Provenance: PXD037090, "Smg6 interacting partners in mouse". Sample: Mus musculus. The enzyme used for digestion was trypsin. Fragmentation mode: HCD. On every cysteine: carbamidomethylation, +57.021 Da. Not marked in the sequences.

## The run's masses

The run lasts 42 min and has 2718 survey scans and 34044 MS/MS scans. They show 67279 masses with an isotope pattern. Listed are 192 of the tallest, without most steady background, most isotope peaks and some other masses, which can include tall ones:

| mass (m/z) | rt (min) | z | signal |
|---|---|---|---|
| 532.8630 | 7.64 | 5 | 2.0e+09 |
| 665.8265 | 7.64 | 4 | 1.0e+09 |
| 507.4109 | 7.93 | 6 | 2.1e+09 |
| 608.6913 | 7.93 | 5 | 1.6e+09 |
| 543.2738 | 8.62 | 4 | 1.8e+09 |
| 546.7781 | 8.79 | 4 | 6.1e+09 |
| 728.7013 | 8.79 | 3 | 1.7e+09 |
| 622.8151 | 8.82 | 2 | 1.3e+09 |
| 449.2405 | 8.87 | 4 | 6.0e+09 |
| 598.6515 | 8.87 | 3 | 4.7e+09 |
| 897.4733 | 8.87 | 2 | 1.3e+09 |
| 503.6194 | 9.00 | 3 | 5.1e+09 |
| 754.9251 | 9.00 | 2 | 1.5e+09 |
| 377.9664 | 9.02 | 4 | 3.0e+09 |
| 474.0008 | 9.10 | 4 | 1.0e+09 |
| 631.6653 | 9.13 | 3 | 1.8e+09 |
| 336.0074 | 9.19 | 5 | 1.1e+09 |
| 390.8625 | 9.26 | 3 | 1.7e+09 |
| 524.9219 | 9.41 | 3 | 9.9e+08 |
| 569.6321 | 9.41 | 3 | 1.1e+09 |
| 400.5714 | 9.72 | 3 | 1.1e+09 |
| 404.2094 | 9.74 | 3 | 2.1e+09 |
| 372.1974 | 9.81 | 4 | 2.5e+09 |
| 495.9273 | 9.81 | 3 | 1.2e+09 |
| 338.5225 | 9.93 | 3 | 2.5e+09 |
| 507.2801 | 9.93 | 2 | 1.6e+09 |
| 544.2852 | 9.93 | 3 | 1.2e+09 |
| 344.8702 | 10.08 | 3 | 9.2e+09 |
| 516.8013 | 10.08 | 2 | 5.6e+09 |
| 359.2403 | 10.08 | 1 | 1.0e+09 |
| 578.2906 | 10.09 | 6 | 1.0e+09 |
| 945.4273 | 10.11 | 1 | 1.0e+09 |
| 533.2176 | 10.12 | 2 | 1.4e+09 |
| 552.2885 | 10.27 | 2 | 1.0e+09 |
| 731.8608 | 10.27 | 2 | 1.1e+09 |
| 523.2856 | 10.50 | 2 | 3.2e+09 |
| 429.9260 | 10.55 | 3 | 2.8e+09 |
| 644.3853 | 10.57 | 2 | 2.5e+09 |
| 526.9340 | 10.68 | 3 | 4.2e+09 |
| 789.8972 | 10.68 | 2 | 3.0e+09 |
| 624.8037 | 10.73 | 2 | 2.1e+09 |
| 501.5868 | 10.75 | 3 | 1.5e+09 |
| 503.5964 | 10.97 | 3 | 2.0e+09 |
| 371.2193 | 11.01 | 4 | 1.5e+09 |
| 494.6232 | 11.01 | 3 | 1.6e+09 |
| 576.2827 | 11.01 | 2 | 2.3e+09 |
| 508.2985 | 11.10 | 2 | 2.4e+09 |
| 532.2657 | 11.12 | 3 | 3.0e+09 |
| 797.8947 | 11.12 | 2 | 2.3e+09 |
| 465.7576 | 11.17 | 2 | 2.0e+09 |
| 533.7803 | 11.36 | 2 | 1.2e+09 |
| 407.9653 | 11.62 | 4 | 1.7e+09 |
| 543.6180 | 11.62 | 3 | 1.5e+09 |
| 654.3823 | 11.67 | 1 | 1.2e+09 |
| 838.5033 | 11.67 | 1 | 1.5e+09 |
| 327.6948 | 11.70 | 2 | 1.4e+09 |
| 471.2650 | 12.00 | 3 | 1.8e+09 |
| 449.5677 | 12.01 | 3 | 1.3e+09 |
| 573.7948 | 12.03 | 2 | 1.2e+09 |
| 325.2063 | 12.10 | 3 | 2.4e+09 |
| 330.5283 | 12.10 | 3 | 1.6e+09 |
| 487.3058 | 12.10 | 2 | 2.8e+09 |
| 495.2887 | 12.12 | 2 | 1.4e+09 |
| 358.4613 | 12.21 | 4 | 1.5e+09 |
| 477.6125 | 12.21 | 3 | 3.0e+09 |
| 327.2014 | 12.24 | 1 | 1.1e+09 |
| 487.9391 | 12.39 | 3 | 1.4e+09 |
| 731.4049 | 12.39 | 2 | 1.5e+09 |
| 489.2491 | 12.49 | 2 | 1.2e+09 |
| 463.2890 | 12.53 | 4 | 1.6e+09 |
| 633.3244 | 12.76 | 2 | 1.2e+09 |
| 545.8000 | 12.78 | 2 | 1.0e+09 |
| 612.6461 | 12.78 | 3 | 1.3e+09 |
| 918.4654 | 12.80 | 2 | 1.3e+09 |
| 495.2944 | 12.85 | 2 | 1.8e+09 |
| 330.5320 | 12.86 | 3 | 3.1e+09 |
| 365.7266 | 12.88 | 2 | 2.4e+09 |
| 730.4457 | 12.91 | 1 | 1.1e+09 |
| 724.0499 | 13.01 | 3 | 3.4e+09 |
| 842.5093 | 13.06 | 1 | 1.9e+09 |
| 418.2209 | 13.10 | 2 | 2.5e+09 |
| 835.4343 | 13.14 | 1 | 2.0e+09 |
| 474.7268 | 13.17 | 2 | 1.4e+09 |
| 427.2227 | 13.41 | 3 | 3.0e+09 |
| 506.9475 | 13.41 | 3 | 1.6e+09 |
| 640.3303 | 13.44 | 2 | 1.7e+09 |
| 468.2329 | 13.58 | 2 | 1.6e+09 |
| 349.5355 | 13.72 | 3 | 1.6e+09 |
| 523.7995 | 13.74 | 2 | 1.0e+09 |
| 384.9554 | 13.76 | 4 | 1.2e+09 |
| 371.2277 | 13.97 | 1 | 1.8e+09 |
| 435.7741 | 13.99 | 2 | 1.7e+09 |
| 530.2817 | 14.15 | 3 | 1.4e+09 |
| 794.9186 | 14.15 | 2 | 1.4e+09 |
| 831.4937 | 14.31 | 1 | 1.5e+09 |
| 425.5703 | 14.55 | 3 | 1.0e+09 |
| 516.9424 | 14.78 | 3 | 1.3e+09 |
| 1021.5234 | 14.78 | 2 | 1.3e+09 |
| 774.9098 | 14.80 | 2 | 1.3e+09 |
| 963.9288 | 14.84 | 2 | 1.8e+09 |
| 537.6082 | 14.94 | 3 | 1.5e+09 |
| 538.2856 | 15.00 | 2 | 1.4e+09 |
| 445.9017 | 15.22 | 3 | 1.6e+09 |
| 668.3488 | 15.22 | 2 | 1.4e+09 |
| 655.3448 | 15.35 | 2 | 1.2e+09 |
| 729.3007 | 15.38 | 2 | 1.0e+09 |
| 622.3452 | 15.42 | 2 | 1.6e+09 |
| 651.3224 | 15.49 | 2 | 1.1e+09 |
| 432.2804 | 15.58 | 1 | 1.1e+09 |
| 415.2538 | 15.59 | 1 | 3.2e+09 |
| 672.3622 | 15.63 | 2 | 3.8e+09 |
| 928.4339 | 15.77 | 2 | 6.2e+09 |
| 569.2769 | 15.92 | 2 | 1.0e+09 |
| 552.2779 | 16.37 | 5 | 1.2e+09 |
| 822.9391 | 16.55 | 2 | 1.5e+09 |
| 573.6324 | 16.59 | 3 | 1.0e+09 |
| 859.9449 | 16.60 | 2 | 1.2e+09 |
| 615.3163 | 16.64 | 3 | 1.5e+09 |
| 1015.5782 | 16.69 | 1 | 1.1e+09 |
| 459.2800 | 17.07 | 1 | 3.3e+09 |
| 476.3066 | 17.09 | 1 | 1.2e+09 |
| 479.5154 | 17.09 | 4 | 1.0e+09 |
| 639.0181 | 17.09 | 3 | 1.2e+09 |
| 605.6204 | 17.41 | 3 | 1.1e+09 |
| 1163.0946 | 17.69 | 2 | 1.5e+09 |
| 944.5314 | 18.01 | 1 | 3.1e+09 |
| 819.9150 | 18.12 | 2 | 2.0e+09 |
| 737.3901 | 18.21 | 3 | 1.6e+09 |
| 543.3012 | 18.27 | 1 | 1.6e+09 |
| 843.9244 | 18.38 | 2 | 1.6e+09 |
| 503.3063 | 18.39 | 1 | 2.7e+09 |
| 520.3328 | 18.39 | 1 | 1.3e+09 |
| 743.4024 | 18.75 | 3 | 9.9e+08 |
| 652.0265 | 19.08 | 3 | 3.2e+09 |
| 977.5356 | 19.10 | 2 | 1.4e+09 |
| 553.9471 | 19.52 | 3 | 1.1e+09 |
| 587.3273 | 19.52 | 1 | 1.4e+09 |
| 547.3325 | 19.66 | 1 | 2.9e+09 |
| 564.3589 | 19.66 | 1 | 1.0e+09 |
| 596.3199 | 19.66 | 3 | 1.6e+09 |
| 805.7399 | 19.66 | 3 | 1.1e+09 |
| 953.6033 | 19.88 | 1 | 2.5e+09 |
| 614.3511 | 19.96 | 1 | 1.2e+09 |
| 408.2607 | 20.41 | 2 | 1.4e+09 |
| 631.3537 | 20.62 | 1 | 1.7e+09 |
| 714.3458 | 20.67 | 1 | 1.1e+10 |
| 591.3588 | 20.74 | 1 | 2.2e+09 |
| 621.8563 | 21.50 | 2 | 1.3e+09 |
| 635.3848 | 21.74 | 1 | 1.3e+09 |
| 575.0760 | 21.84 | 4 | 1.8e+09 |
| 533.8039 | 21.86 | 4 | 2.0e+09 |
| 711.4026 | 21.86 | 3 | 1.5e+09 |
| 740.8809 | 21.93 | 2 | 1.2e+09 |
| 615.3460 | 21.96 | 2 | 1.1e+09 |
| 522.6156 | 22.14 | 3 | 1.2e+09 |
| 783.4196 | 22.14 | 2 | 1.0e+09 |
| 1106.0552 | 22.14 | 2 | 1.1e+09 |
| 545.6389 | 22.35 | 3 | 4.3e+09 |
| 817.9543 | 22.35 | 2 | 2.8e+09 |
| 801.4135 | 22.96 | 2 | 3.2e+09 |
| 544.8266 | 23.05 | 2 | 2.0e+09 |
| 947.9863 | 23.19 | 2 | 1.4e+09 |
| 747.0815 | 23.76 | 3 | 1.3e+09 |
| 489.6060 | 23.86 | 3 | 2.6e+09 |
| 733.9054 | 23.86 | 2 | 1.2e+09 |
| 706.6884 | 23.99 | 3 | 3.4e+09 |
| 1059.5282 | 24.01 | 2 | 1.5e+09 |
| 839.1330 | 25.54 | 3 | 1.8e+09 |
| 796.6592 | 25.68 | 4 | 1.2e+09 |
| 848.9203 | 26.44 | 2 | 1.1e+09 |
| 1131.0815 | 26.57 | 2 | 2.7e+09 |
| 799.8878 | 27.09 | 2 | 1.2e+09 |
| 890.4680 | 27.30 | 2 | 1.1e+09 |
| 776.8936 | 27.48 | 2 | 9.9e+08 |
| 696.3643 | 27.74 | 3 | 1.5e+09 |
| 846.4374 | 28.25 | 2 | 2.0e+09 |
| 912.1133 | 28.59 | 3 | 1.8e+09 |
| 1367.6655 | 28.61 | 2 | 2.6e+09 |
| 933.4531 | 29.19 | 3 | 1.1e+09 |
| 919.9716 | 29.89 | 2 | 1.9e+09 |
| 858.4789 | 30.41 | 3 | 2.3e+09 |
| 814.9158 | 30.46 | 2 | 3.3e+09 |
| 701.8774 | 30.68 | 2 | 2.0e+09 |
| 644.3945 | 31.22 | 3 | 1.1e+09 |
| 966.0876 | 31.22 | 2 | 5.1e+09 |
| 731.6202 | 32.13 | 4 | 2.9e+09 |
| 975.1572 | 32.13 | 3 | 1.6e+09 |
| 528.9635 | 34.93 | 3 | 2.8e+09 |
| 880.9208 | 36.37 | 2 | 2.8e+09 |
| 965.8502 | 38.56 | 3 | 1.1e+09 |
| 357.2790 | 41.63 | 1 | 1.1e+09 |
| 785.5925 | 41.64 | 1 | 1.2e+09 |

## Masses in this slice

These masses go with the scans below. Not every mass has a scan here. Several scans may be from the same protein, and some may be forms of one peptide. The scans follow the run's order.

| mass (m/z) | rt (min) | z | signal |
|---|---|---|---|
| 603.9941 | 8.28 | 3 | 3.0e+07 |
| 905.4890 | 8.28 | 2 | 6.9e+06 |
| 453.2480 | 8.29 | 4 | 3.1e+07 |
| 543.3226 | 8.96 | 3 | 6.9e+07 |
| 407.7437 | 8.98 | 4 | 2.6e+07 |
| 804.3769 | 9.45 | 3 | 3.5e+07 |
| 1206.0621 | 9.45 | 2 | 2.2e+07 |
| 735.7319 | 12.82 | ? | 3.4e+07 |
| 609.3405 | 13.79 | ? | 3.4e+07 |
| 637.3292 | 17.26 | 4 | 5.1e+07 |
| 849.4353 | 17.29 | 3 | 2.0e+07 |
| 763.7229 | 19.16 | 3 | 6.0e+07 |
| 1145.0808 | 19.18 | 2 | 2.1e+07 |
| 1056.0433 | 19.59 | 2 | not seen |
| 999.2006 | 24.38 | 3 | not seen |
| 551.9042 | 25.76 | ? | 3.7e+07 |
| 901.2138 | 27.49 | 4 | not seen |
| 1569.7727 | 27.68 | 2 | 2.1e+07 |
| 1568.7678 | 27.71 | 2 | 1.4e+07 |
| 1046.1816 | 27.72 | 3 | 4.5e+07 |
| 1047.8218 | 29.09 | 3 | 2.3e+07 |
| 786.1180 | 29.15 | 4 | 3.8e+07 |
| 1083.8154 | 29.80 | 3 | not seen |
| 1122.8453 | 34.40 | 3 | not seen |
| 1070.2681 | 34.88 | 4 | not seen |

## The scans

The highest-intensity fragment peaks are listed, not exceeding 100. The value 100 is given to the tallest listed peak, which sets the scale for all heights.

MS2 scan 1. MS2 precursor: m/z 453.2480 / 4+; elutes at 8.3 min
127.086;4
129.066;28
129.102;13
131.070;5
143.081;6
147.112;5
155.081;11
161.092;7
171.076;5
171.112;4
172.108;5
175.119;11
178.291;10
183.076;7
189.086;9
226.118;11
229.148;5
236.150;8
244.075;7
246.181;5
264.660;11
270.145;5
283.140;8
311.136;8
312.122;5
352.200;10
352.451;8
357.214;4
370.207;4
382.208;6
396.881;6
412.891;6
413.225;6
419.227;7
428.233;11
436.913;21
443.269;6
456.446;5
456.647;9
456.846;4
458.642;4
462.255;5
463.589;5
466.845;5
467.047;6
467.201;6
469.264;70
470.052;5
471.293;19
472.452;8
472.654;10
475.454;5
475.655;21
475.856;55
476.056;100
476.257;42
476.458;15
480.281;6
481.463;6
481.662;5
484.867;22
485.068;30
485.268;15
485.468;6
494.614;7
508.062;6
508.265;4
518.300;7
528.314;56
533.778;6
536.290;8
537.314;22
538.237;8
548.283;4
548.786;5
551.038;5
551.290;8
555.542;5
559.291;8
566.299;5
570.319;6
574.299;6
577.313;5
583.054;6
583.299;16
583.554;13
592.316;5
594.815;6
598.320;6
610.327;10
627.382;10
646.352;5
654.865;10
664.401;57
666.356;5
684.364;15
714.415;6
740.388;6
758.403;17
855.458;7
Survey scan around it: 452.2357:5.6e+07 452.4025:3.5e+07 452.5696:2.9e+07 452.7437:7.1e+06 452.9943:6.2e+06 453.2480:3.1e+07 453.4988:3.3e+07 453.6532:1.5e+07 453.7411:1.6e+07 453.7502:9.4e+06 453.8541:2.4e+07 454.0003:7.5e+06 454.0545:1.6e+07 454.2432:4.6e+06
Ions assigned: 129.102 -> y1-H2O, 147.112 -> y1, 172.108 -> a2, 183.076 -> b2-NH3, 236.150 -> y4++, 246.181 -> y2, 264.660 -> y5++, 311.136 -> b3-H2O, 312.122 -> b3-NH3, 357.214 -> y3-NH3, 471.293 -> y4, 494.614 -> y14+++, 528.314 -> y5, 548.786 -> b10++, 583.299 -> b11-H2O++, 627.382 -> y6, 714.415 -> y7
Putative IDs: {"QAEPPKKESTSVGPQVK": "90%"}
From: Zinc finger CCCH domain-containing protein 18 (Zc3h18, Q0P678)

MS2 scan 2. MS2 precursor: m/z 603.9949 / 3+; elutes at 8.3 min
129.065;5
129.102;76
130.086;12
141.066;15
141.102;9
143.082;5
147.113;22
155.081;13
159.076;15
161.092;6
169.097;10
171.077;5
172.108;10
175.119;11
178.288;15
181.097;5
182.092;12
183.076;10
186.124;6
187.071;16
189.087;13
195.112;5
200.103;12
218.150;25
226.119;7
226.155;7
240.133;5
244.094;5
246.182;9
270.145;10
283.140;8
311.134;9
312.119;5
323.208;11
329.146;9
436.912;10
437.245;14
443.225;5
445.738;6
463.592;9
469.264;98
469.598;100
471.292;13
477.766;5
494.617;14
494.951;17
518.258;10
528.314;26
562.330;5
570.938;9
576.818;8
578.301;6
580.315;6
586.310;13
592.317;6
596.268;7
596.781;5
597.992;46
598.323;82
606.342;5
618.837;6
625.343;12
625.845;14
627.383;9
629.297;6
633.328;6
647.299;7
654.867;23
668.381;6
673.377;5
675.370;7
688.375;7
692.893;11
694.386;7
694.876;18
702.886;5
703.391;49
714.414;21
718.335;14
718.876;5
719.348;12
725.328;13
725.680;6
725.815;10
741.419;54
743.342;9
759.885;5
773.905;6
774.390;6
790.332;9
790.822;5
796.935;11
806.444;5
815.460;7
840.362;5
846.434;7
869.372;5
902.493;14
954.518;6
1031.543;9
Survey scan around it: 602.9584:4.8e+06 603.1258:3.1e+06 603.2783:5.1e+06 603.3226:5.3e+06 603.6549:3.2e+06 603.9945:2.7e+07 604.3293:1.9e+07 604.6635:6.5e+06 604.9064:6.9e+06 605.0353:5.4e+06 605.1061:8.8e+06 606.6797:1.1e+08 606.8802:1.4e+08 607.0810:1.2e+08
Same neutral mass as scan 1, in a different charge state and at about the same time. The peaks in common include that scan's y1, y2, y4, y5, y6, y7 and y14+++.
Ions assigned: 129.102 -> y1-H2O, 130.086 -> y1-NH3, 147.113 -> y1, 172.108 -> a2, 182.092 -> b2-H2O, 183.076 -> b2-NH3, 200.103 -> b2, 246.182 -> y2, 283.140 -> internal GPQ, 311.134 -> b3-H2O, 312.119 -> b3-NH3, 323.208 -> internal PPK, 329.146 -> b3, 445.738 -> b8-H2O++, 471.292 -> y4, 494.617 -> y14+++, 494.951 -> y14+++ M+1, 528.314 -> y5, 580.315 -> y11++, 597.992 -> parent-H2O+++, 598.323 -> parent-NH3+++, 627.383 -> y6, 692.893 -> y13++, 714.414 -> y7, 718.876 -> b14++, 741.419 -> y14++, 774.390 -> b15-NH3++, 796.935 -> y15-H2O++, 815.460 -> y8, 902.493 -> y9, 1031.543 -> y10
Putative IDs: {"QAEPPKKESTSVGPQVK": "99%"}
From: Zinc finger CCCH domain-containing protein 18 (Zc3h18, Q0P678)

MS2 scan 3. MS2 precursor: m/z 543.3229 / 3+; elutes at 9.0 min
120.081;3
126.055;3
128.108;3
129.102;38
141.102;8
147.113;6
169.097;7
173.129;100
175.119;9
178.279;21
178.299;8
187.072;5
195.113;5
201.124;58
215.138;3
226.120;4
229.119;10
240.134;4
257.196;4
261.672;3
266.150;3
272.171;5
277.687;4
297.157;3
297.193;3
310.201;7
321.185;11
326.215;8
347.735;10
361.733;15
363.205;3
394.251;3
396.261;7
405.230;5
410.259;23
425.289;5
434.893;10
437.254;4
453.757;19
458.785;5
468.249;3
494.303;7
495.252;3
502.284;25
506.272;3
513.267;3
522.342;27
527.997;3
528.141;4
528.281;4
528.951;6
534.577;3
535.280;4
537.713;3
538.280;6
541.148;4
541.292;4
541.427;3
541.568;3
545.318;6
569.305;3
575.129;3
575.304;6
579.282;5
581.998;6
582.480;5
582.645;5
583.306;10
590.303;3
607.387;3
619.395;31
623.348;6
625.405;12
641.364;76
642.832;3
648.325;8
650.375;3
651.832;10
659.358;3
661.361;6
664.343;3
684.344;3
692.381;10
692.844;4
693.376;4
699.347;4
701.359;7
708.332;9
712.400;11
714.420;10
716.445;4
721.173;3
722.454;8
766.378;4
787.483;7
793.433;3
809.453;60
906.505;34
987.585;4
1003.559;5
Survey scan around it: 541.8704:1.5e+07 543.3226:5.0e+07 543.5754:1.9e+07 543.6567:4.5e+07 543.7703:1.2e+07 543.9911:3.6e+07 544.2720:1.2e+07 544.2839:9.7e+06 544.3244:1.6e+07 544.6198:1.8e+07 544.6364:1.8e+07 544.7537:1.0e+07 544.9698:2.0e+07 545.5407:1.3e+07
Ions assigned: 129.102 -> y1-H2O, 141.102 -> internal PA-CO, 147.113 -> y1, 169.097 -> internal PA, 173.129 -> a2, 195.113 -> internal PP, 201.124 -> b2, 226.120 -> internal PQ, 257.196 -> internal KK, 266.150 -> internal PAP, 277.687 -> b5++, 297.157 -> internal PQA, 297.193 -> internal KPA, 321.185 -> y6++, 361.733 -> b7++, 363.205 -> internal PAPP, 405.230 -> y8++, 410.259 -> b8++, 425.289 -> internal KKPA, 453.757 -> y9++, 458.785 -> b9++, 494.303 -> b10++, 502.284 -> y10++, 623.348 -> y6-H2O, 625.405 -> b6, 641.364 -> y6, 650.375 -> y13++, 712.400 -> y7, 714.420 -> y14++, 722.454 -> b7, 809.453 -> y8, 906.505 -> y9, 1003.559 -> y10
Putative IDs: {"SIKKPAPPPAPPQATK": "99%"}
From: Zinc finger CCCH domain-containing protein 18 (Zc3h18, Q0P678)

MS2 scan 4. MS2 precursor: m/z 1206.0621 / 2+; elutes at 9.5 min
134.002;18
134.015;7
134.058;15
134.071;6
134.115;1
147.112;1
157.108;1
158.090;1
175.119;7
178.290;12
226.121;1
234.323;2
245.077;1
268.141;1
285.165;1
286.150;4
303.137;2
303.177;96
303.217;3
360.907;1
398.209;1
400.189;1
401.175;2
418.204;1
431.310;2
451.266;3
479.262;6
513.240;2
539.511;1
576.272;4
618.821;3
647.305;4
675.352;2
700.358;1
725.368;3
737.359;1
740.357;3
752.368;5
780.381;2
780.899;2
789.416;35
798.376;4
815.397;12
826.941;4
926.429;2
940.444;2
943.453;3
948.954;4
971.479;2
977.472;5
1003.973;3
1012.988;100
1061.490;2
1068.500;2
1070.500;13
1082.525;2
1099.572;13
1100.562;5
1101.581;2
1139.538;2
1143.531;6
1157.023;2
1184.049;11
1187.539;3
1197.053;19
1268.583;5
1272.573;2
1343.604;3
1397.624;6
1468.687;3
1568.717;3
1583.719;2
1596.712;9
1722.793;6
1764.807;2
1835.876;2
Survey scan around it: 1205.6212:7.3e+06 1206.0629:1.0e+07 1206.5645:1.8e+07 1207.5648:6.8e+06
Ions assigned: 157.108 -> y1-H2O, 158.090 -> y1-NH3, 175.119 -> y1, 245.077 -> internal ED, 285.165 -> y2-H2O, 286.150 -> y2-NH3, 303.177 -> y2, 400.189 -> y3-H2O, 401.175 -> y3-NH3, 418.204 -> y3, 576.272 -> y5, 647.305 -> y6, 798.376 -> y8-NH3, 815.397 -> y8, 926.429 -> y9-NH3, 940.444 -> y18-NH3++, 943.453 -> y9, 948.954 -> y18++, 977.472 -> y19++, 1003.973 -> y20-H2O++, 1012.988 -> y20++, 1061.490 -> y21-H2O++, 1068.500 -> b11, 1070.500 -> y21++, 1139.538 -> b12, 1143.531 -> y11, 1197.053 -> parent-H2O++, 1268.583 -> b13, 1272.573 -> y12, 1343.604 -> y13, 1397.624 -> b14, 1568.717 -> a16, 1583.719 -> y15-NH3, 1596.712 -> b16, 1764.807 -> b18
Putative IDs: {"AAEDAGPAQTRAEEAQPAAGTDQR": "99%"}
From: RRM domain-containing protein (Hnrnpll, Q3UXJ3)

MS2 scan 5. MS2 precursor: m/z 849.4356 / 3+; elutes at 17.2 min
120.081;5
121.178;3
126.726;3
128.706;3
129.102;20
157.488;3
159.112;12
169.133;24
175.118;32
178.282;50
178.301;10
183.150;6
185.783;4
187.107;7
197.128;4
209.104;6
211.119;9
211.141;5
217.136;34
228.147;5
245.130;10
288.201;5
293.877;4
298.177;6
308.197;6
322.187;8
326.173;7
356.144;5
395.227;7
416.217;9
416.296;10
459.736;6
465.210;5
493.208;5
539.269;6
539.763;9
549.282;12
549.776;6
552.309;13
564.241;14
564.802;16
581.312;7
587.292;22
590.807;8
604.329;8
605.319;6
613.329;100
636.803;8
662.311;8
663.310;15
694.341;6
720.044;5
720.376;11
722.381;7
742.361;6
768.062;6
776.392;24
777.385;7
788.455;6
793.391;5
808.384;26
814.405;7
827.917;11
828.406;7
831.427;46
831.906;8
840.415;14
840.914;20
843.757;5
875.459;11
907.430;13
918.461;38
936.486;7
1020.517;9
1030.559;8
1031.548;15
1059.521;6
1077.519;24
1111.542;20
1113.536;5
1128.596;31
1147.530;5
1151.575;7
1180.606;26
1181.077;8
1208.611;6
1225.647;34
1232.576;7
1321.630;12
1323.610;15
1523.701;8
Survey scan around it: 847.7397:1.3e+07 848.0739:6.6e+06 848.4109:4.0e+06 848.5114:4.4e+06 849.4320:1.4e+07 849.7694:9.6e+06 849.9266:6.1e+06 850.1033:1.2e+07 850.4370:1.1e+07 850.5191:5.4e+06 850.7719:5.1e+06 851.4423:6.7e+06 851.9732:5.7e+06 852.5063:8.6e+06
Ions assigned: 129.102 -> y1-H2O, 217.136 -> a2, 245.130 -> b2, 298.177 -> internal PLS, 308.197 -> internal PPL, 356.144 -> internal PEE, 395.227 -> internal PPLS, 416.217 -> y7++, 459.736 -> y8++, 564.241 -> internal PEEHA, 564.802 -> y10++, 604.329 -> y11-H2O++, 613.329 -> y11++, 663.310 -> internal PEEHAV, 768.062 -> y21+++, 814.405 -> y7-NH3, 831.427 -> y7, 843.757 -> parent-NH3+++, 907.430 -> b8, 918.461 -> y8, 1020.517 -> b9, 1031.548 -> y9, 1128.596 -> y10, 1151.575 -> y21++, 1208.611 -> y11-NH3, 1225.647 -> y11, 1321.630 -> b12
Putative IDs: {"IMPEEHAVLVSDPPLSPTSNREK": "90%"}
From: Actin-like protein 7B (Actl7b, Q9QY83)

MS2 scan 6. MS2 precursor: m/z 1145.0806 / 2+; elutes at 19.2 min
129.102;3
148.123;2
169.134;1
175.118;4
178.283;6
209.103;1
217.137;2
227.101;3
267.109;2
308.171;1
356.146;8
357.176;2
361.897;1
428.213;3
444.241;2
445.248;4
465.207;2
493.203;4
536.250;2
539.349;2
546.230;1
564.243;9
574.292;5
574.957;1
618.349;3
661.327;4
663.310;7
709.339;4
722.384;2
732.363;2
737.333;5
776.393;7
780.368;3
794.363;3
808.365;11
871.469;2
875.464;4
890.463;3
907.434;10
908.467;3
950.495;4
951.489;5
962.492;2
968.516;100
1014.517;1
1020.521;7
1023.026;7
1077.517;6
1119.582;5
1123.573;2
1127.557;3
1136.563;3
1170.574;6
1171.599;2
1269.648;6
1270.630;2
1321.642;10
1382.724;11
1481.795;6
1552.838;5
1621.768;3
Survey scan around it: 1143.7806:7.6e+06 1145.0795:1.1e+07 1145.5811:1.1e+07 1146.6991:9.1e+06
Relative to scan 5, this peptide measures about 257.14 Da lighter. Shared peaks include that scan's b8, b9 and b12. Moved by the same mass, divided by the ion's charge: that scan's y7 to 574.292 (y5 here), y8 to 661.327 (y6 here), y10 to 871.469 (y8 here), y11 to 968.516 (y9 here), y21++ to 1023.026 (y19++ here).
Ions assigned: 175.118 -> y1, 209.103 -> internal HA, 217.137 -> a2, 227.101 -> internal PE, 267.109 -> internal EH, 308.171 -> internal HAV, 356.146 -> internal PEE, 493.203 -> internal PEEH, 564.243 -> internal PEEHA, 574.292 -> y5, 661.327 -> y6, 663.310 -> internal PEEHAV, 709.339 -> a6, 737.333 -> b6, 780.368 -> a7, 808.365 -> b7, 871.469 -> y8, 907.434 -> b8, 950.495 -> y9-H2O, 951.489 -> y9-NH3, 968.516 -> y9, 1014.517 -> y19-NH3++, 1020.521 -> b9, 1023.026 -> y19++, 1119.582 -> b10, 1136.563 -> parent-NH3++, 1170.574 -> y11, 1269.648 -> y12, 1321.642 -> b12, 1382.724 -> y13, 1481.795 -> y14, 1552.838 -> y15
Putative IDs: {"IMPEEHAVLVSDPPLSPTSNR": "99%"}
From: Actin-like protein 7B (Actl7b, Q9QY83)

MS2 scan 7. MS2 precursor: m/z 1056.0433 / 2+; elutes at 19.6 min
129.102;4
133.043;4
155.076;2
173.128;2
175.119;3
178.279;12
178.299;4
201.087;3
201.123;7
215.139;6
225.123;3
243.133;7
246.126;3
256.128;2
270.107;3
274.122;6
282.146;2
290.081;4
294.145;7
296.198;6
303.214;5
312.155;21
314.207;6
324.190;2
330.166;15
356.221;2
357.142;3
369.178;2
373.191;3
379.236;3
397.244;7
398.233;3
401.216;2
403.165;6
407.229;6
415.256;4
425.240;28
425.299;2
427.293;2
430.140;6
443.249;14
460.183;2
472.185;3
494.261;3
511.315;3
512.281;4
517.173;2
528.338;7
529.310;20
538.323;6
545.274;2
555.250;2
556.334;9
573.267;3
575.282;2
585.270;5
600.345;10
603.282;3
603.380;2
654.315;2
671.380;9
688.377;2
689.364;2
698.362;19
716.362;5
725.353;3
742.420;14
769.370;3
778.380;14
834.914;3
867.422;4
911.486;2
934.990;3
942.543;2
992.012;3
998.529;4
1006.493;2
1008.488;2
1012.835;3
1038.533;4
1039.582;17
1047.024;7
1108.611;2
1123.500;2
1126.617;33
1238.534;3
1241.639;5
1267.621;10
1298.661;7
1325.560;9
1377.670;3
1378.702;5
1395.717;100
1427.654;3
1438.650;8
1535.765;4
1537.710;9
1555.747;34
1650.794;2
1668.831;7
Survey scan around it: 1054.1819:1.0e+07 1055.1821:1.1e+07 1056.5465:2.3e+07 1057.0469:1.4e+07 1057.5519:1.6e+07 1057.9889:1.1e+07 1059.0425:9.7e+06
Ions assigned: 129.102 -> y1-H2O, 133.043 -> immonium C(cam), 173.128 -> internal LS-CO, 201.123 -> internal LS, 215.139 -> a2, 225.123 -> b2-H2O, 243.133 -> b2, 246.126 -> internal LC-CO, 270.107 -> internal PGD, 274.122 -> internal LC, 296.198 -> internal LSL-H2O, 303.214 -> y2, 312.155 -> b3-H2O, 314.207 -> internal LSL, 330.166 -> b3, 357.142 -> internal PGDS, 369.178 -> internal AAPE, 415.256 -> a4, 425.240 -> b4-H2O, 427.293 -> internal LSLL, 430.140 -> internal CPGD, 443.249 -> b4, 512.281 -> y4-NH3, 528.338 -> a5, 529.310 -> y4, 538.323 -> b5-H2O, 556.334 -> b5, 600.345 -> y5, 671.380 -> y6, 689.364 -> y14-H2O++, 698.362 -> y14++, 716.362 -> b6, 742.420 -> y7, 769.370 -> y15-H2O++, 778.380 -> y15++, 834.914 -> y16++, 934.990 -> y18++, 942.543 -> y9, 1039.582 -> y10, 1047.024 -> parent-H2O++, 1108.611 -> y11-H2O, 1126.617 -> y11, 1241.639 -> y12, 1298.661 -> y13, 1378.702 -> y14-NH3, 1395.717 -> y14, 1555.747 -> y15, 1668.831 -> y16
Putative IDs: {"ELSLLCPGDSPTVAAAPERK": "99%"}
From: Actin-like protein 7B (Actl7b, Q9QY83)

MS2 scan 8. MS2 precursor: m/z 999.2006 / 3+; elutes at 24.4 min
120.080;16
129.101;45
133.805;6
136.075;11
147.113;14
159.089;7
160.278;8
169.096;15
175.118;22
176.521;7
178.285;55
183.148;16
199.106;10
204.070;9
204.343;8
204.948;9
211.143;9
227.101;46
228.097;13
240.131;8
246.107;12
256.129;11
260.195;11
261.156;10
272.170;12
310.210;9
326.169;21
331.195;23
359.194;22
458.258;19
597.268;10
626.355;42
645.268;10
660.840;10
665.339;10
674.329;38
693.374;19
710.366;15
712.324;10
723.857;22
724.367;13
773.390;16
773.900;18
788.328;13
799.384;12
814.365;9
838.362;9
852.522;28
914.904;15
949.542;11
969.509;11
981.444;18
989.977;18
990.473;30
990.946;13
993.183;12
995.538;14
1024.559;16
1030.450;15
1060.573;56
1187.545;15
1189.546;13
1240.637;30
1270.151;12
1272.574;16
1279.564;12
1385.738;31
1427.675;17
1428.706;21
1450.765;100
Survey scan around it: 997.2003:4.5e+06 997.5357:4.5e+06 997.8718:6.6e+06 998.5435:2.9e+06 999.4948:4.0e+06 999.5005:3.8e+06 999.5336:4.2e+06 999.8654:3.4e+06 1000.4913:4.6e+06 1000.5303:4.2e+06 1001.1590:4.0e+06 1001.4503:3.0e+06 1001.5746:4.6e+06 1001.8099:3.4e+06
Ions assigned: 175.118 -> y1, 228.097 -> b3-H2O, 246.107 -> b3, 310.210 -> internal VPI, 331.195 -> a4, 359.194 -> b4, 458.258 -> b5, 626.355 -> y6, 665.339 -> b14-H2O++, 674.329 -> b14++, 723.857 -> b15++, 773.390 -> b8, 852.522 -> y8, 949.542 -> y9-H2O, 993.183 -> parent-H2O+++, 1024.559 -> y10, 1240.637 -> y12, 1428.706 -> b15-H2O, 1450.765 -> y14
Putative IDs: {"TSGLVVESGHGVSHVVPISEGDLLPGLPSR": "90%"}
From: Actin-like protein 7B (Actl7b, Q9QY83)

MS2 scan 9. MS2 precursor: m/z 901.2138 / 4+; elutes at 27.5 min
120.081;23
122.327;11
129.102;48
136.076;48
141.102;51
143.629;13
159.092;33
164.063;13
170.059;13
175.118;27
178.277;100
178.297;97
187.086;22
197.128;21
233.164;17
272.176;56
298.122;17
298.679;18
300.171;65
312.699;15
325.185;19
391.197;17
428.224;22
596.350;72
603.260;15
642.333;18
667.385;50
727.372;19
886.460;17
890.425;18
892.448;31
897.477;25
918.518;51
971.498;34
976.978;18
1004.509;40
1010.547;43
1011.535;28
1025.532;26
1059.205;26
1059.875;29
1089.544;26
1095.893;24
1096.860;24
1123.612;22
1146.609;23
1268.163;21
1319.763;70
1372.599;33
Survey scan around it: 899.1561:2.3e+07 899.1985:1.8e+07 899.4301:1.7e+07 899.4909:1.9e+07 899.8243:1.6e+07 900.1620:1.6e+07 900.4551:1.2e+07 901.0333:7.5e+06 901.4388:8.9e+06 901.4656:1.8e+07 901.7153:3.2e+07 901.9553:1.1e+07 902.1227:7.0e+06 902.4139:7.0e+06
Ions assigned: 120.081 -> immonium F, 136.076 -> immonium Y, 159.092 -> immonium W, 175.118 -> y1, 197.128 -> internal PV, 272.176 -> y2, 298.679 -> y5++, 300.171 -> b2, 325.185 -> internal PLN, 391.197 -> internal QYV, 428.224 -> b3, 596.350 -> y5, 667.385 -> y6, 892.448 -> b14-NH3++, 897.477 -> y8, 971.498 -> y25+++, 1004.509 -> y26+++, 1010.547 -> y9, 1025.532 -> y18++, 1089.544 -> y19++, 1319.763 -> y12
Putative IDs: {"IWQYVYSKDQLQTFSEEHPVLLTEAPLNPR": "90%"}
From: Alpha-centractin (Actr1a, P61164)

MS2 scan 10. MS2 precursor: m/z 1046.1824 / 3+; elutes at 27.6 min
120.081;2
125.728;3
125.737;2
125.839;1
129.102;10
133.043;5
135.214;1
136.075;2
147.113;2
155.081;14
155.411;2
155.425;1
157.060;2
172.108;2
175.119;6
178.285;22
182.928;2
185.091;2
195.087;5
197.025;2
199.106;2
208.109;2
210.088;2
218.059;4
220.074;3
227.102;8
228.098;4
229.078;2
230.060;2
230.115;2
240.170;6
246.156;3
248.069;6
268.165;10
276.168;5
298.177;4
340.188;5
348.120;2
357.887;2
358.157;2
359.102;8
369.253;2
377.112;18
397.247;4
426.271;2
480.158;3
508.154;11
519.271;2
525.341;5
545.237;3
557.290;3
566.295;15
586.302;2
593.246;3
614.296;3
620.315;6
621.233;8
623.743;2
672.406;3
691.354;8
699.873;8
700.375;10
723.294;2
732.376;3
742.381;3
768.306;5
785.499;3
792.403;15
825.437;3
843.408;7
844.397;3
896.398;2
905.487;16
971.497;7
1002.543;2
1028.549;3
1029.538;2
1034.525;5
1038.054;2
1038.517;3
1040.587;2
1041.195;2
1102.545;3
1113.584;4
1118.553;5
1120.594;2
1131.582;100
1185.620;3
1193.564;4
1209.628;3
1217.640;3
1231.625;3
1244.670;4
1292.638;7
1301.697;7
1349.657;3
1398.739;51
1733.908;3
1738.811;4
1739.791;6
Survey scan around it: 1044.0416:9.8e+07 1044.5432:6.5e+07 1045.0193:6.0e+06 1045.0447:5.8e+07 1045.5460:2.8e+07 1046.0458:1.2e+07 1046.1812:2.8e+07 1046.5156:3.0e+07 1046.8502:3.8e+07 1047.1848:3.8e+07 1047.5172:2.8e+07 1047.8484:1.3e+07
Ions assigned: 120.081 -> immonium F, 133.043 -> a1, 155.081 -> internal PG, 175.119 -> y1, 185.091 -> internal PS, 199.106 -> internal PE-CO, 218.059 -> internal GC, 220.074 -> a2, 227.102 -> internal PE, 230.060 -> b2-H2O, 230.115 -> internal TQ, 246.156 -> y2, 248.069 -> b2, 268.165 -> internal PGL, 276.168 -> internal FK, 298.177 -> internal PSL, 340.188 -> internal LPE, 348.120 -> internal SEM, 359.102 -> b3-H2O, 377.112 -> b3, 397.247 -> internal PSLV, 426.271 -> internal KPSL, 480.158 -> a4, 508.154 -> b4, 519.271 -> y4, 557.290 -> y10-H2O++, 566.295 -> y10++, 593.246 -> a5, 614.296 -> internal PSLVGC, 620.315 -> y5, 621.233 -> b5, 691.354 -> y6, 699.873 -> y13++, 700.375 -> y13++ M+1, 768.306 -> b6, 792.403 -> y7, 896.398 -> b7, 905.487 -> y8, 1034.525 -> y9, 1131.582 -> y10, 1193.564 -> b10, 1244.670 -> y11, 1292.638 -> b11, 1301.697 -> y12, 1349.657 -> b12, 1398.739 -> y13
Putative IDs: {"CSEMLFKPSLVGCTQPGLPELTATCLAR": "99%"}
From: Actin-like protein 7B (Actl7b, Q9QY83)

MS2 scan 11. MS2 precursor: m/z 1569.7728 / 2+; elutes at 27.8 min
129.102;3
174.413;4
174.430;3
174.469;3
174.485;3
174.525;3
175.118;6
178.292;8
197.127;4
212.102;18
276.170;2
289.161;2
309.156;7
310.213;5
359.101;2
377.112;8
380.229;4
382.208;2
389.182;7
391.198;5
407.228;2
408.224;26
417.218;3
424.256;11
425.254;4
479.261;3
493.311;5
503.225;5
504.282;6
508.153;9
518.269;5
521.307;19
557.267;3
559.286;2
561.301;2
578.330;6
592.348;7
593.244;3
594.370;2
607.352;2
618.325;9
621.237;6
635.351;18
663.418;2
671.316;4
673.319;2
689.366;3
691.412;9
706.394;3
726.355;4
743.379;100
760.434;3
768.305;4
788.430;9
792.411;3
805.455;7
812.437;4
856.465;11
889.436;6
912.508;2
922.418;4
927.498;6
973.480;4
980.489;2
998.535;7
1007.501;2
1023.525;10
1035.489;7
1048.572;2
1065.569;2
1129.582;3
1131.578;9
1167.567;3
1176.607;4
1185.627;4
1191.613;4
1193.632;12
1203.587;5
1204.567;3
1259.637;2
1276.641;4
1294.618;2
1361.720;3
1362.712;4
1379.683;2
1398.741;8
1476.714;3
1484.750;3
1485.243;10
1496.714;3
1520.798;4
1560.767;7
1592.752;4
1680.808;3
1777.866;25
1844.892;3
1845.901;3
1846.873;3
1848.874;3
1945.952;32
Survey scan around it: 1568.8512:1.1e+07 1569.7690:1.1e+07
Ions assigned: 175.118 -> y1, 359.101 -> b3-H2O, 377.112 -> b3, 508.153 -> b4, 593.244 -> a5, 621.237 -> b5, 768.305 -> b6, 792.411 -> y7, 1131.578 -> y10, 1176.607 -> y22-NH3++, 1398.741 -> y13, 1844.892 -> y17, 1845.901 -> y17 M+1
Putative IDs: {"CSEMLFKPSLVGCTQPGLPELTATCLAR with an M+2 precursor": "80%", "another sequence or form": "20%"}
From: Actin-like protein 7B (Actl7b, Q9QY83), if the peptide is right

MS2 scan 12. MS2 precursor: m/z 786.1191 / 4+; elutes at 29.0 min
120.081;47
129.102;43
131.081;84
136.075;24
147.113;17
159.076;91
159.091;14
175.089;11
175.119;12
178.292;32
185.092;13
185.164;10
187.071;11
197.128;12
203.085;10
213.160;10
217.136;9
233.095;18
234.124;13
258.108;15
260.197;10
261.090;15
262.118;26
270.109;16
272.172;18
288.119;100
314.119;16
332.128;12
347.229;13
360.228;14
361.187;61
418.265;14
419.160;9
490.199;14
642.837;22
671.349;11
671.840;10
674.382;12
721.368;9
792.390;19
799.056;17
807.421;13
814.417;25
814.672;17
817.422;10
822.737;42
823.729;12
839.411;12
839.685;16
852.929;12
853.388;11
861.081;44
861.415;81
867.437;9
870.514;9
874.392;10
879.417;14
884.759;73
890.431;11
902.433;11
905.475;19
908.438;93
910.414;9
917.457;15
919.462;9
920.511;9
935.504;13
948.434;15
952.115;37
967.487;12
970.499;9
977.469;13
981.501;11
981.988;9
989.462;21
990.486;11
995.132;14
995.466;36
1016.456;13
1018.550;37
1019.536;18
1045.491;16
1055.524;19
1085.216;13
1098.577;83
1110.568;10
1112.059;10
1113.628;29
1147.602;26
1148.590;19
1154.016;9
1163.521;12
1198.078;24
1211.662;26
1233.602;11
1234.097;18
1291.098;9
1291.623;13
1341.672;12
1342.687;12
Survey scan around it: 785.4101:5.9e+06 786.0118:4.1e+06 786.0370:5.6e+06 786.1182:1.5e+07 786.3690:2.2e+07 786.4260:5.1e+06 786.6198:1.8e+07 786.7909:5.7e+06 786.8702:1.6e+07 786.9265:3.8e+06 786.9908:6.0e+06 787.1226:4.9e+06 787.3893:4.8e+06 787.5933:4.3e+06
Ions assigned: 120.081 -> immonium F, 129.102 -> y1-H2O, 131.081 -> a2, 136.075 -> immonium Y, 147.113 -> y1, 159.076 -> b2, 175.089 -> internal MA-CO, 187.071 -> internal AD, 203.085 -> internal MA, 233.095 -> internal EM-CO, 234.124 -> internal NF-CO, 258.108 -> internal AAD, 260.197 -> y2, 261.090 -> internal EM, 262.118 -> internal NF, 270.109 -> b3-H2O, 288.119 -> b3, 314.119 -> internal AEM-H2O, 332.128 -> internal AEM, 347.229 -> y3, 418.265 -> y4, 419.160 -> b4, 490.199 -> b5, 642.837 -> y11++, 671.349 -> y12++, 792.390 -> y7, 799.056 -> y21+++, 822.737 -> y22+++, 852.929 -> y15++, 861.081 -> y23+++, 861.415 -> y23+++ M+1, 884.759 -> y24+++, 905.475 -> y8, 908.438 -> y25+++, 917.457 -> y16++, 952.115 -> y26+++, 981.501 -> y17++, 995.132 -> y27+++, 995.466 -> y27+++ M+1, 1018.550 -> y9, 1112.059 -> y19++, 1147.602 -> y10, 1198.078 -> y21++, 1233.602 -> y22++, 1234.097 -> y22++ M+1, 1341.672 -> y12, 1342.687 -> y12 M+1
Putative IDs: {"SAEMAADAGDNFKETYVGHELLNMEASLK": "99%"}
From: Actin-like protein 7B (Actl7b, Q9QY83)

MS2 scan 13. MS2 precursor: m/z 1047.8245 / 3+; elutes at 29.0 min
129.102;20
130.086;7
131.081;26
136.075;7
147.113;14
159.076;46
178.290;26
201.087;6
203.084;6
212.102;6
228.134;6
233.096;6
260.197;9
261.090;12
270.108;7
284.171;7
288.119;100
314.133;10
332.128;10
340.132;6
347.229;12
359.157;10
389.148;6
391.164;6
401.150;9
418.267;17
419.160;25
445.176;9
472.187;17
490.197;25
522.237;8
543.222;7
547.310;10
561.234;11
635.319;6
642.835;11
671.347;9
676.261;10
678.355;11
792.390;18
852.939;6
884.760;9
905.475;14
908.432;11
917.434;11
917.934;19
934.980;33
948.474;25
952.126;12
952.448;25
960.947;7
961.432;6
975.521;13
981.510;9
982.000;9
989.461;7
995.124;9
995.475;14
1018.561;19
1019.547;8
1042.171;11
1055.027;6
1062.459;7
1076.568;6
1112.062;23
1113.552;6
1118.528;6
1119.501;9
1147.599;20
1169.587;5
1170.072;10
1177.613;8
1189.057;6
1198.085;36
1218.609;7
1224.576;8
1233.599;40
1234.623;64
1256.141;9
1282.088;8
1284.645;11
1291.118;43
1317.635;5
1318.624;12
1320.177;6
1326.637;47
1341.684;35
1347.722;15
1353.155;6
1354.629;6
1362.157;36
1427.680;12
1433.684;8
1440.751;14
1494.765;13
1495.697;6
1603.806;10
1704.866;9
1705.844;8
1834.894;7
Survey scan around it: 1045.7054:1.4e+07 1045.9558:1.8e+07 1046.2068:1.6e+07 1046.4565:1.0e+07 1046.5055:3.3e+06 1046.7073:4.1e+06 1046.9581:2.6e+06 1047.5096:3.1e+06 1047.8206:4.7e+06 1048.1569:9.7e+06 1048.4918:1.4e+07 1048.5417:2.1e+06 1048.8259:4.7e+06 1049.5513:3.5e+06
The same neutral mass as scan 12, in a different charge state and at about the same time. Shared peaks include that scan's y11++, y12, y12++, y15++, y17++, y19++, y21++ and y22++.
Ions assigned: 129.102 -> y1-H2O, 130.086 -> y1-NH3, 131.081 -> a2, 136.075 -> immonium Y, 147.113 -> y1, 159.076 -> b2, 201.087 -> internal AE, 203.084 -> internal MA, 228.134 -> internal LN, 233.096 -> internal EM-CO, 260.197 -> y2, 261.090 -> internal EM, 270.108 -> b3-H2O, 288.119 -> b3, 332.128 -> internal AEM, 347.229 -> y3, 389.148 -> internal MAAD, 391.164 -> a4, 401.150 -> b4-H2O, 418.267 -> y4, 419.160 -> b4, 472.187 -> b5-H2O, 490.197 -> b5, 543.222 -> b6-H2O, 547.310 -> y5, 561.234 -> b6, 642.835 -> y11++, 671.347 -> y12++, 676.261 -> b7, 678.355 -> y6, 792.390 -> y7, 852.939 -> y15++, 905.475 -> y8, 981.510 -> y17++, 1018.561 -> y9, 1055.027 -> y18++, 1062.459 -> b20++, 1112.062 -> y19++, 1147.599 -> y10, 1169.587 -> y20++, 1198.085 -> y21++, 1233.599 -> y22++, 1291.118 -> y23++, 1317.635 -> y24-H2O++, 1326.637 -> y24++, 1341.684 -> y12, 1353.155 -> y25-H2O++, 1362.157 -> y25++, 1427.680 -> y26++, 1440.751 -> y13, 1603.806 -> y14, 1704.866 -> y15
Putative IDs: {"SAEMAADAGDNFKETYVGHELLNMEASLK": "99%"}
From: Actin-like protein 7B (Actl7b, Q9QY83)

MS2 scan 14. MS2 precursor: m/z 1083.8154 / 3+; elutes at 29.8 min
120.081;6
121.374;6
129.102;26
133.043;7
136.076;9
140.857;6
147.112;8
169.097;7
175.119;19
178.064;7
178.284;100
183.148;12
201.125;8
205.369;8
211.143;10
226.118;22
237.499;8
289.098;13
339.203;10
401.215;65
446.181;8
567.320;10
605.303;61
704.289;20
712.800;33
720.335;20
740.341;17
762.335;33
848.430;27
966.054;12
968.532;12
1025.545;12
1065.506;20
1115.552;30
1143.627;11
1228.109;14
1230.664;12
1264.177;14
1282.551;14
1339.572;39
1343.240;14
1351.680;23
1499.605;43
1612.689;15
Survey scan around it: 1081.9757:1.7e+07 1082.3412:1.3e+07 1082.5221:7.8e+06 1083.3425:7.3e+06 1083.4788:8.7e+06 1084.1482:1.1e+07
Ions assigned: 120.081 -> immonium F, 133.043 -> a1, 175.119 -> y1, 289.098 -> b2, 401.215 -> y3, 446.181 -> b8-NH3++, 605.303 -> y5, 704.289 -> b13-NH3++, 712.800 -> b13++, 720.335 -> y6, 762.335 -> b14++, 1065.506 -> y9, 1282.551 -> y11, 1339.572 -> y12, 1499.605 -> y13, 1612.689 -> y14
Putative IDs: {"CQGTGFKEEMAANVLLCGGCTMLDGFPER with an M+1 precursor": "90%"}
From: Actin-like protein 7B (Actl7b, Q9QY83)

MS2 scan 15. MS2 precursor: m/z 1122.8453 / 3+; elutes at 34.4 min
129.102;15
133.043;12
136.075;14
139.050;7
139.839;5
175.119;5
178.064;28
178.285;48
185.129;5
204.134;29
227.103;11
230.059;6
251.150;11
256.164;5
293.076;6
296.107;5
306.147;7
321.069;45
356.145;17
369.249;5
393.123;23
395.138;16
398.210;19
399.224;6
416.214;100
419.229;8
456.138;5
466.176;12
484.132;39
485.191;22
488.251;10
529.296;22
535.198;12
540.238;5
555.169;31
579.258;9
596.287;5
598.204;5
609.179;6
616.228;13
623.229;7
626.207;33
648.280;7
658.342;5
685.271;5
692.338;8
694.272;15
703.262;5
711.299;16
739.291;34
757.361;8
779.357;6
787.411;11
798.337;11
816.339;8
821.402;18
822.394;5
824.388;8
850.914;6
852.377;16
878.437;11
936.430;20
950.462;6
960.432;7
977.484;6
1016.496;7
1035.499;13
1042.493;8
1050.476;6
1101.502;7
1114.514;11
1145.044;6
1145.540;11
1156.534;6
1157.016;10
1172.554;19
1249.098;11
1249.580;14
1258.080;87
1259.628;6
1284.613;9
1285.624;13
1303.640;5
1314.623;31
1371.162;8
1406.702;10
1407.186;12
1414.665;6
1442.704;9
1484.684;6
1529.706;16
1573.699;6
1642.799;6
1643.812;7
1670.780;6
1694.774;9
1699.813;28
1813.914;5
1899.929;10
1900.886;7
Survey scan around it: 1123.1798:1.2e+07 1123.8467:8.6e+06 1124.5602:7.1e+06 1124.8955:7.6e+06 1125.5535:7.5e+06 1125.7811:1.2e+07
Ions assigned: 129.102 -> y1-H2O, 133.043 -> a1, 136.075 -> immonium Y, 185.129 -> internal AL, 204.134 -> y2, 227.103 -> internal PE, 251.150 -> internal LH, 256.164 -> internal AAL, 293.076 -> a2, 306.147 -> internal YAA, 321.069 -> b2, 356.145 -> internal PEE, 369.249 -> internal AALL, 395.138 -> internal CYA, 399.224 -> internal LGLD, 416.214 -> y4, 419.229 -> internal YAAL, 456.138 -> a3, 466.176 -> internal CYAA, 484.132 -> b3, 485.191 -> internal PEEE, 529.296 -> y5, 555.169 -> b4, 616.228 -> internal PEEEM, 626.207 -> b5, 658.342 -> y6, 703.262 -> internal PEEEMS, 711.299 -> a6, 739.291 -> b6, 821.402 -> y7, 852.377 -> b7, 936.430 -> y8, 950.462 -> y17++, 1035.499 -> y9, 1145.044 -> y20++, 1145.540 -> y20++ M+1, 1172.554 -> y10, 1249.580 -> y22-NH3++, 1258.080 -> y22++, 1314.623 -> y23++, 1371.162 -> y24++, 1529.706 -> y13, 1642.799 -> y14, 1643.812 -> y14 M+1, 1699.813 -> y15, 1899.929 -> y17
Putative IDs: {"CCYAALLPEEEMSLGLDELHVDYELPDGK": "99%"}
From: Actin-like protein 7B (Actl7b, Q9QY83)

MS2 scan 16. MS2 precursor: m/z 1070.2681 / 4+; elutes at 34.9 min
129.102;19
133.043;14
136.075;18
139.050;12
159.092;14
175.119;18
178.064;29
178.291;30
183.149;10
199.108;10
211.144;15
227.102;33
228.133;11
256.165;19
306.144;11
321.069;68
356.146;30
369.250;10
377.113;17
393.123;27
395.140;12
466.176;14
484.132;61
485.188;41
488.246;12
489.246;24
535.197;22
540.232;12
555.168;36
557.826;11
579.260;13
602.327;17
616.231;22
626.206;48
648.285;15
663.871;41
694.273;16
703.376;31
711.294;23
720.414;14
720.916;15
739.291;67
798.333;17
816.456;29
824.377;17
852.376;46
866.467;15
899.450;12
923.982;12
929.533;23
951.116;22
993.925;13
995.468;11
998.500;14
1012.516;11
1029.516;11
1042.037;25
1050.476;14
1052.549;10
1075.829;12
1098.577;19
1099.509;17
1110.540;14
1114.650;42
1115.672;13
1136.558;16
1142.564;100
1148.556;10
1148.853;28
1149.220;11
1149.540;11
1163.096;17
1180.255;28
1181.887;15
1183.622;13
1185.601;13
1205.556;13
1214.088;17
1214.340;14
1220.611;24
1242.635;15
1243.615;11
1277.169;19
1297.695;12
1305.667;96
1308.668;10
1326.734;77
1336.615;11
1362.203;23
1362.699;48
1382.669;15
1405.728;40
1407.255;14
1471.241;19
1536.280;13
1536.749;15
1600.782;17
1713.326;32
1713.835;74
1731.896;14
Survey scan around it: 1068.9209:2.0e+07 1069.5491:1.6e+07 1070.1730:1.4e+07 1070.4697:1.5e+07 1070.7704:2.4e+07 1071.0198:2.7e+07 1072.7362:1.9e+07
Ions assigned: 133.043 -> a1, 136.075 -> immonium Y, 175.119 -> y1, 183.149 -> internal LP-CO, 199.108 -> internal PE-CO, 211.144 -> internal LP, 227.102 -> internal PE, 256.165 -> internal AAL, 306.144 -> internal YAA, 321.069 -> b2, 356.146 -> internal PEE, 369.250 -> internal AALL, 395.140 -> internal CYA, 466.176 -> internal CYAA, 484.132 -> b3, 485.188 -> internal PEEE, 489.246 -> y4, 555.168 -> b4, 557.826 -> y10++, 602.327 -> y5, 616.231 -> internal PEEEM, 626.206 -> b5, 663.871 -> y12++, 703.376 -> y6, 711.294 -> a6, 720.414 -> y13++, 720.916 -> y13++ M+1, 739.291 -> b6, 816.456 -> y7, 824.377 -> a7, 852.376 -> b7, 866.467 -> y15++, 923.982 -> y16++, 929.533 -> y8, 1042.037 -> y18++, 1098.577 -> y19++, 1114.650 -> y10, 1142.564 -> y30+++, 1163.096 -> y20++, 1180.255 -> y31+++, 1220.611 -> y21++, 1277.169 -> y22++, 1305.667 -> y23++, 1326.734 -> y12, 1362.203 -> y24++, 1362.699 -> y24++ M+1, 1405.728 -> y25++, 1471.241 -> y26++, 1713.326 -> y30++, 1713.835 -> y30++ M+1, 1731.896 -> y15
Putative IDs: {"CCYAALLPEEEMSLGLDELHVDYELPDGKIITIGQER with an M+1 precursor": "99%"}
From: Actin-like protein 7B (Actl7b, Q9QY83)

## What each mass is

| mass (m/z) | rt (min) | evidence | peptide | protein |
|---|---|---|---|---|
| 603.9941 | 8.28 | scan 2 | QAEPPKKESTSVGPQVK | Zc3h18 |
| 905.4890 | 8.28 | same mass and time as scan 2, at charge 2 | QAEPPKKESTSVGPQVK | Zc3h18 |
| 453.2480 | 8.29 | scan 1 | QAEPPKKESTSVGPQVK | Zc3h18 |
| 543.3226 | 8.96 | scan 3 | SIKKPAPPPAPPQATK | Zc3h18 |
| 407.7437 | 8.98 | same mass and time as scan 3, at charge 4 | SIKKPAPPPAPPQATK | Zc3h18 |
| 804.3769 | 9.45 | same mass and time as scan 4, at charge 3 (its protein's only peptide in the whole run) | AAEDAGPAQTRAEEAQPAAGTDQR | Hnrnpll (rests on one peptide) |
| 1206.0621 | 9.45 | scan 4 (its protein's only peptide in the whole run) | AAEDAGPAQTRAEEAQPAAGTDQR | Hnrnpll (rests on one peptide) |
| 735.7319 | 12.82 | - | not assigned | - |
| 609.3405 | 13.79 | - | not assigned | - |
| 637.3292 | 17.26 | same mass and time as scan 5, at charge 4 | IMPEEHAVLVSDPPLSPTSNREK | Actl7b |
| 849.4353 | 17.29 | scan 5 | IMPEEHAVLVSDPPLSPTSNREK | Actl7b |
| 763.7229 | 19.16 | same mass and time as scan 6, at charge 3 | IMPEEHAVLVSDPPLSPTSNR | Actl7b |
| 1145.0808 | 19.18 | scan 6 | IMPEEHAVLVSDPPLSPTSNR | Actl7b |
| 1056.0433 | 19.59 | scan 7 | ELSLLCPGDSPTVAAAPERK | Actl7b |
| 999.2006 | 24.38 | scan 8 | TSGLVVESGHGVSHVVPISEGDLLPGLPSR | Actl7b |
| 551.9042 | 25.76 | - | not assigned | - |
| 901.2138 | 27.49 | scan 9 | IWQYVYSKDQLQTFSEEHPVLLTEAPLNPR | Actr1a |
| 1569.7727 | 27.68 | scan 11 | CSEMLFKPSLVGCTQPGLPELTATCLAR with an M+2 precursor (uncertain) | Actl7b, if the peptide is right |
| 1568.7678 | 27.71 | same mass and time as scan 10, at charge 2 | CSEMLFKPSLVGCTQPGLPELTATCLAR | Actl7b |
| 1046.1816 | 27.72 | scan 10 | CSEMLFKPSLVGCTQPGLPELTATCLAR | Actl7b |
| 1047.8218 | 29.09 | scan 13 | SAEMAADAGDNFKETYVGHELLNMEASLK | Actl7b |
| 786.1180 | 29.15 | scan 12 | SAEMAADAGDNFKETYVGHELLNMEASLK | Actl7b |
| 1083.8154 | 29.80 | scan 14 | CQGTGFKEEMAANVLLCGGCTMLDGFPER with an M+1 precursor | Actl7b |
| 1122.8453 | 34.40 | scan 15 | CCYAALLPEEEMSLGLDELHVDYELPDGK | Actl7b |
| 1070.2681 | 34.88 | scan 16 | CCYAALLPEEEMSLGLDELHVDYELPDGKIITIGQER with an M+1 precursor | Actl7b |

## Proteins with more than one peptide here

- Scans 1, 2 and 3: 2 peptides of Zinc finger CCCH domain-containing protein 18 (Zc3h18, Q0P678). These scans cover residues 490-506 and 632-647 of its 948 residues.
- Scans 5, 6, 7, 8, 10, 12, 13, 14, 15 and 16: 9 peptides of Actin-like protein 7B (Actl7b, Q9QY83). These scans cover residues 85-113, 143-165, 195-224, 262-298, 301-357 and 361-380 of its 418 residues. Scan 11 may belong here too.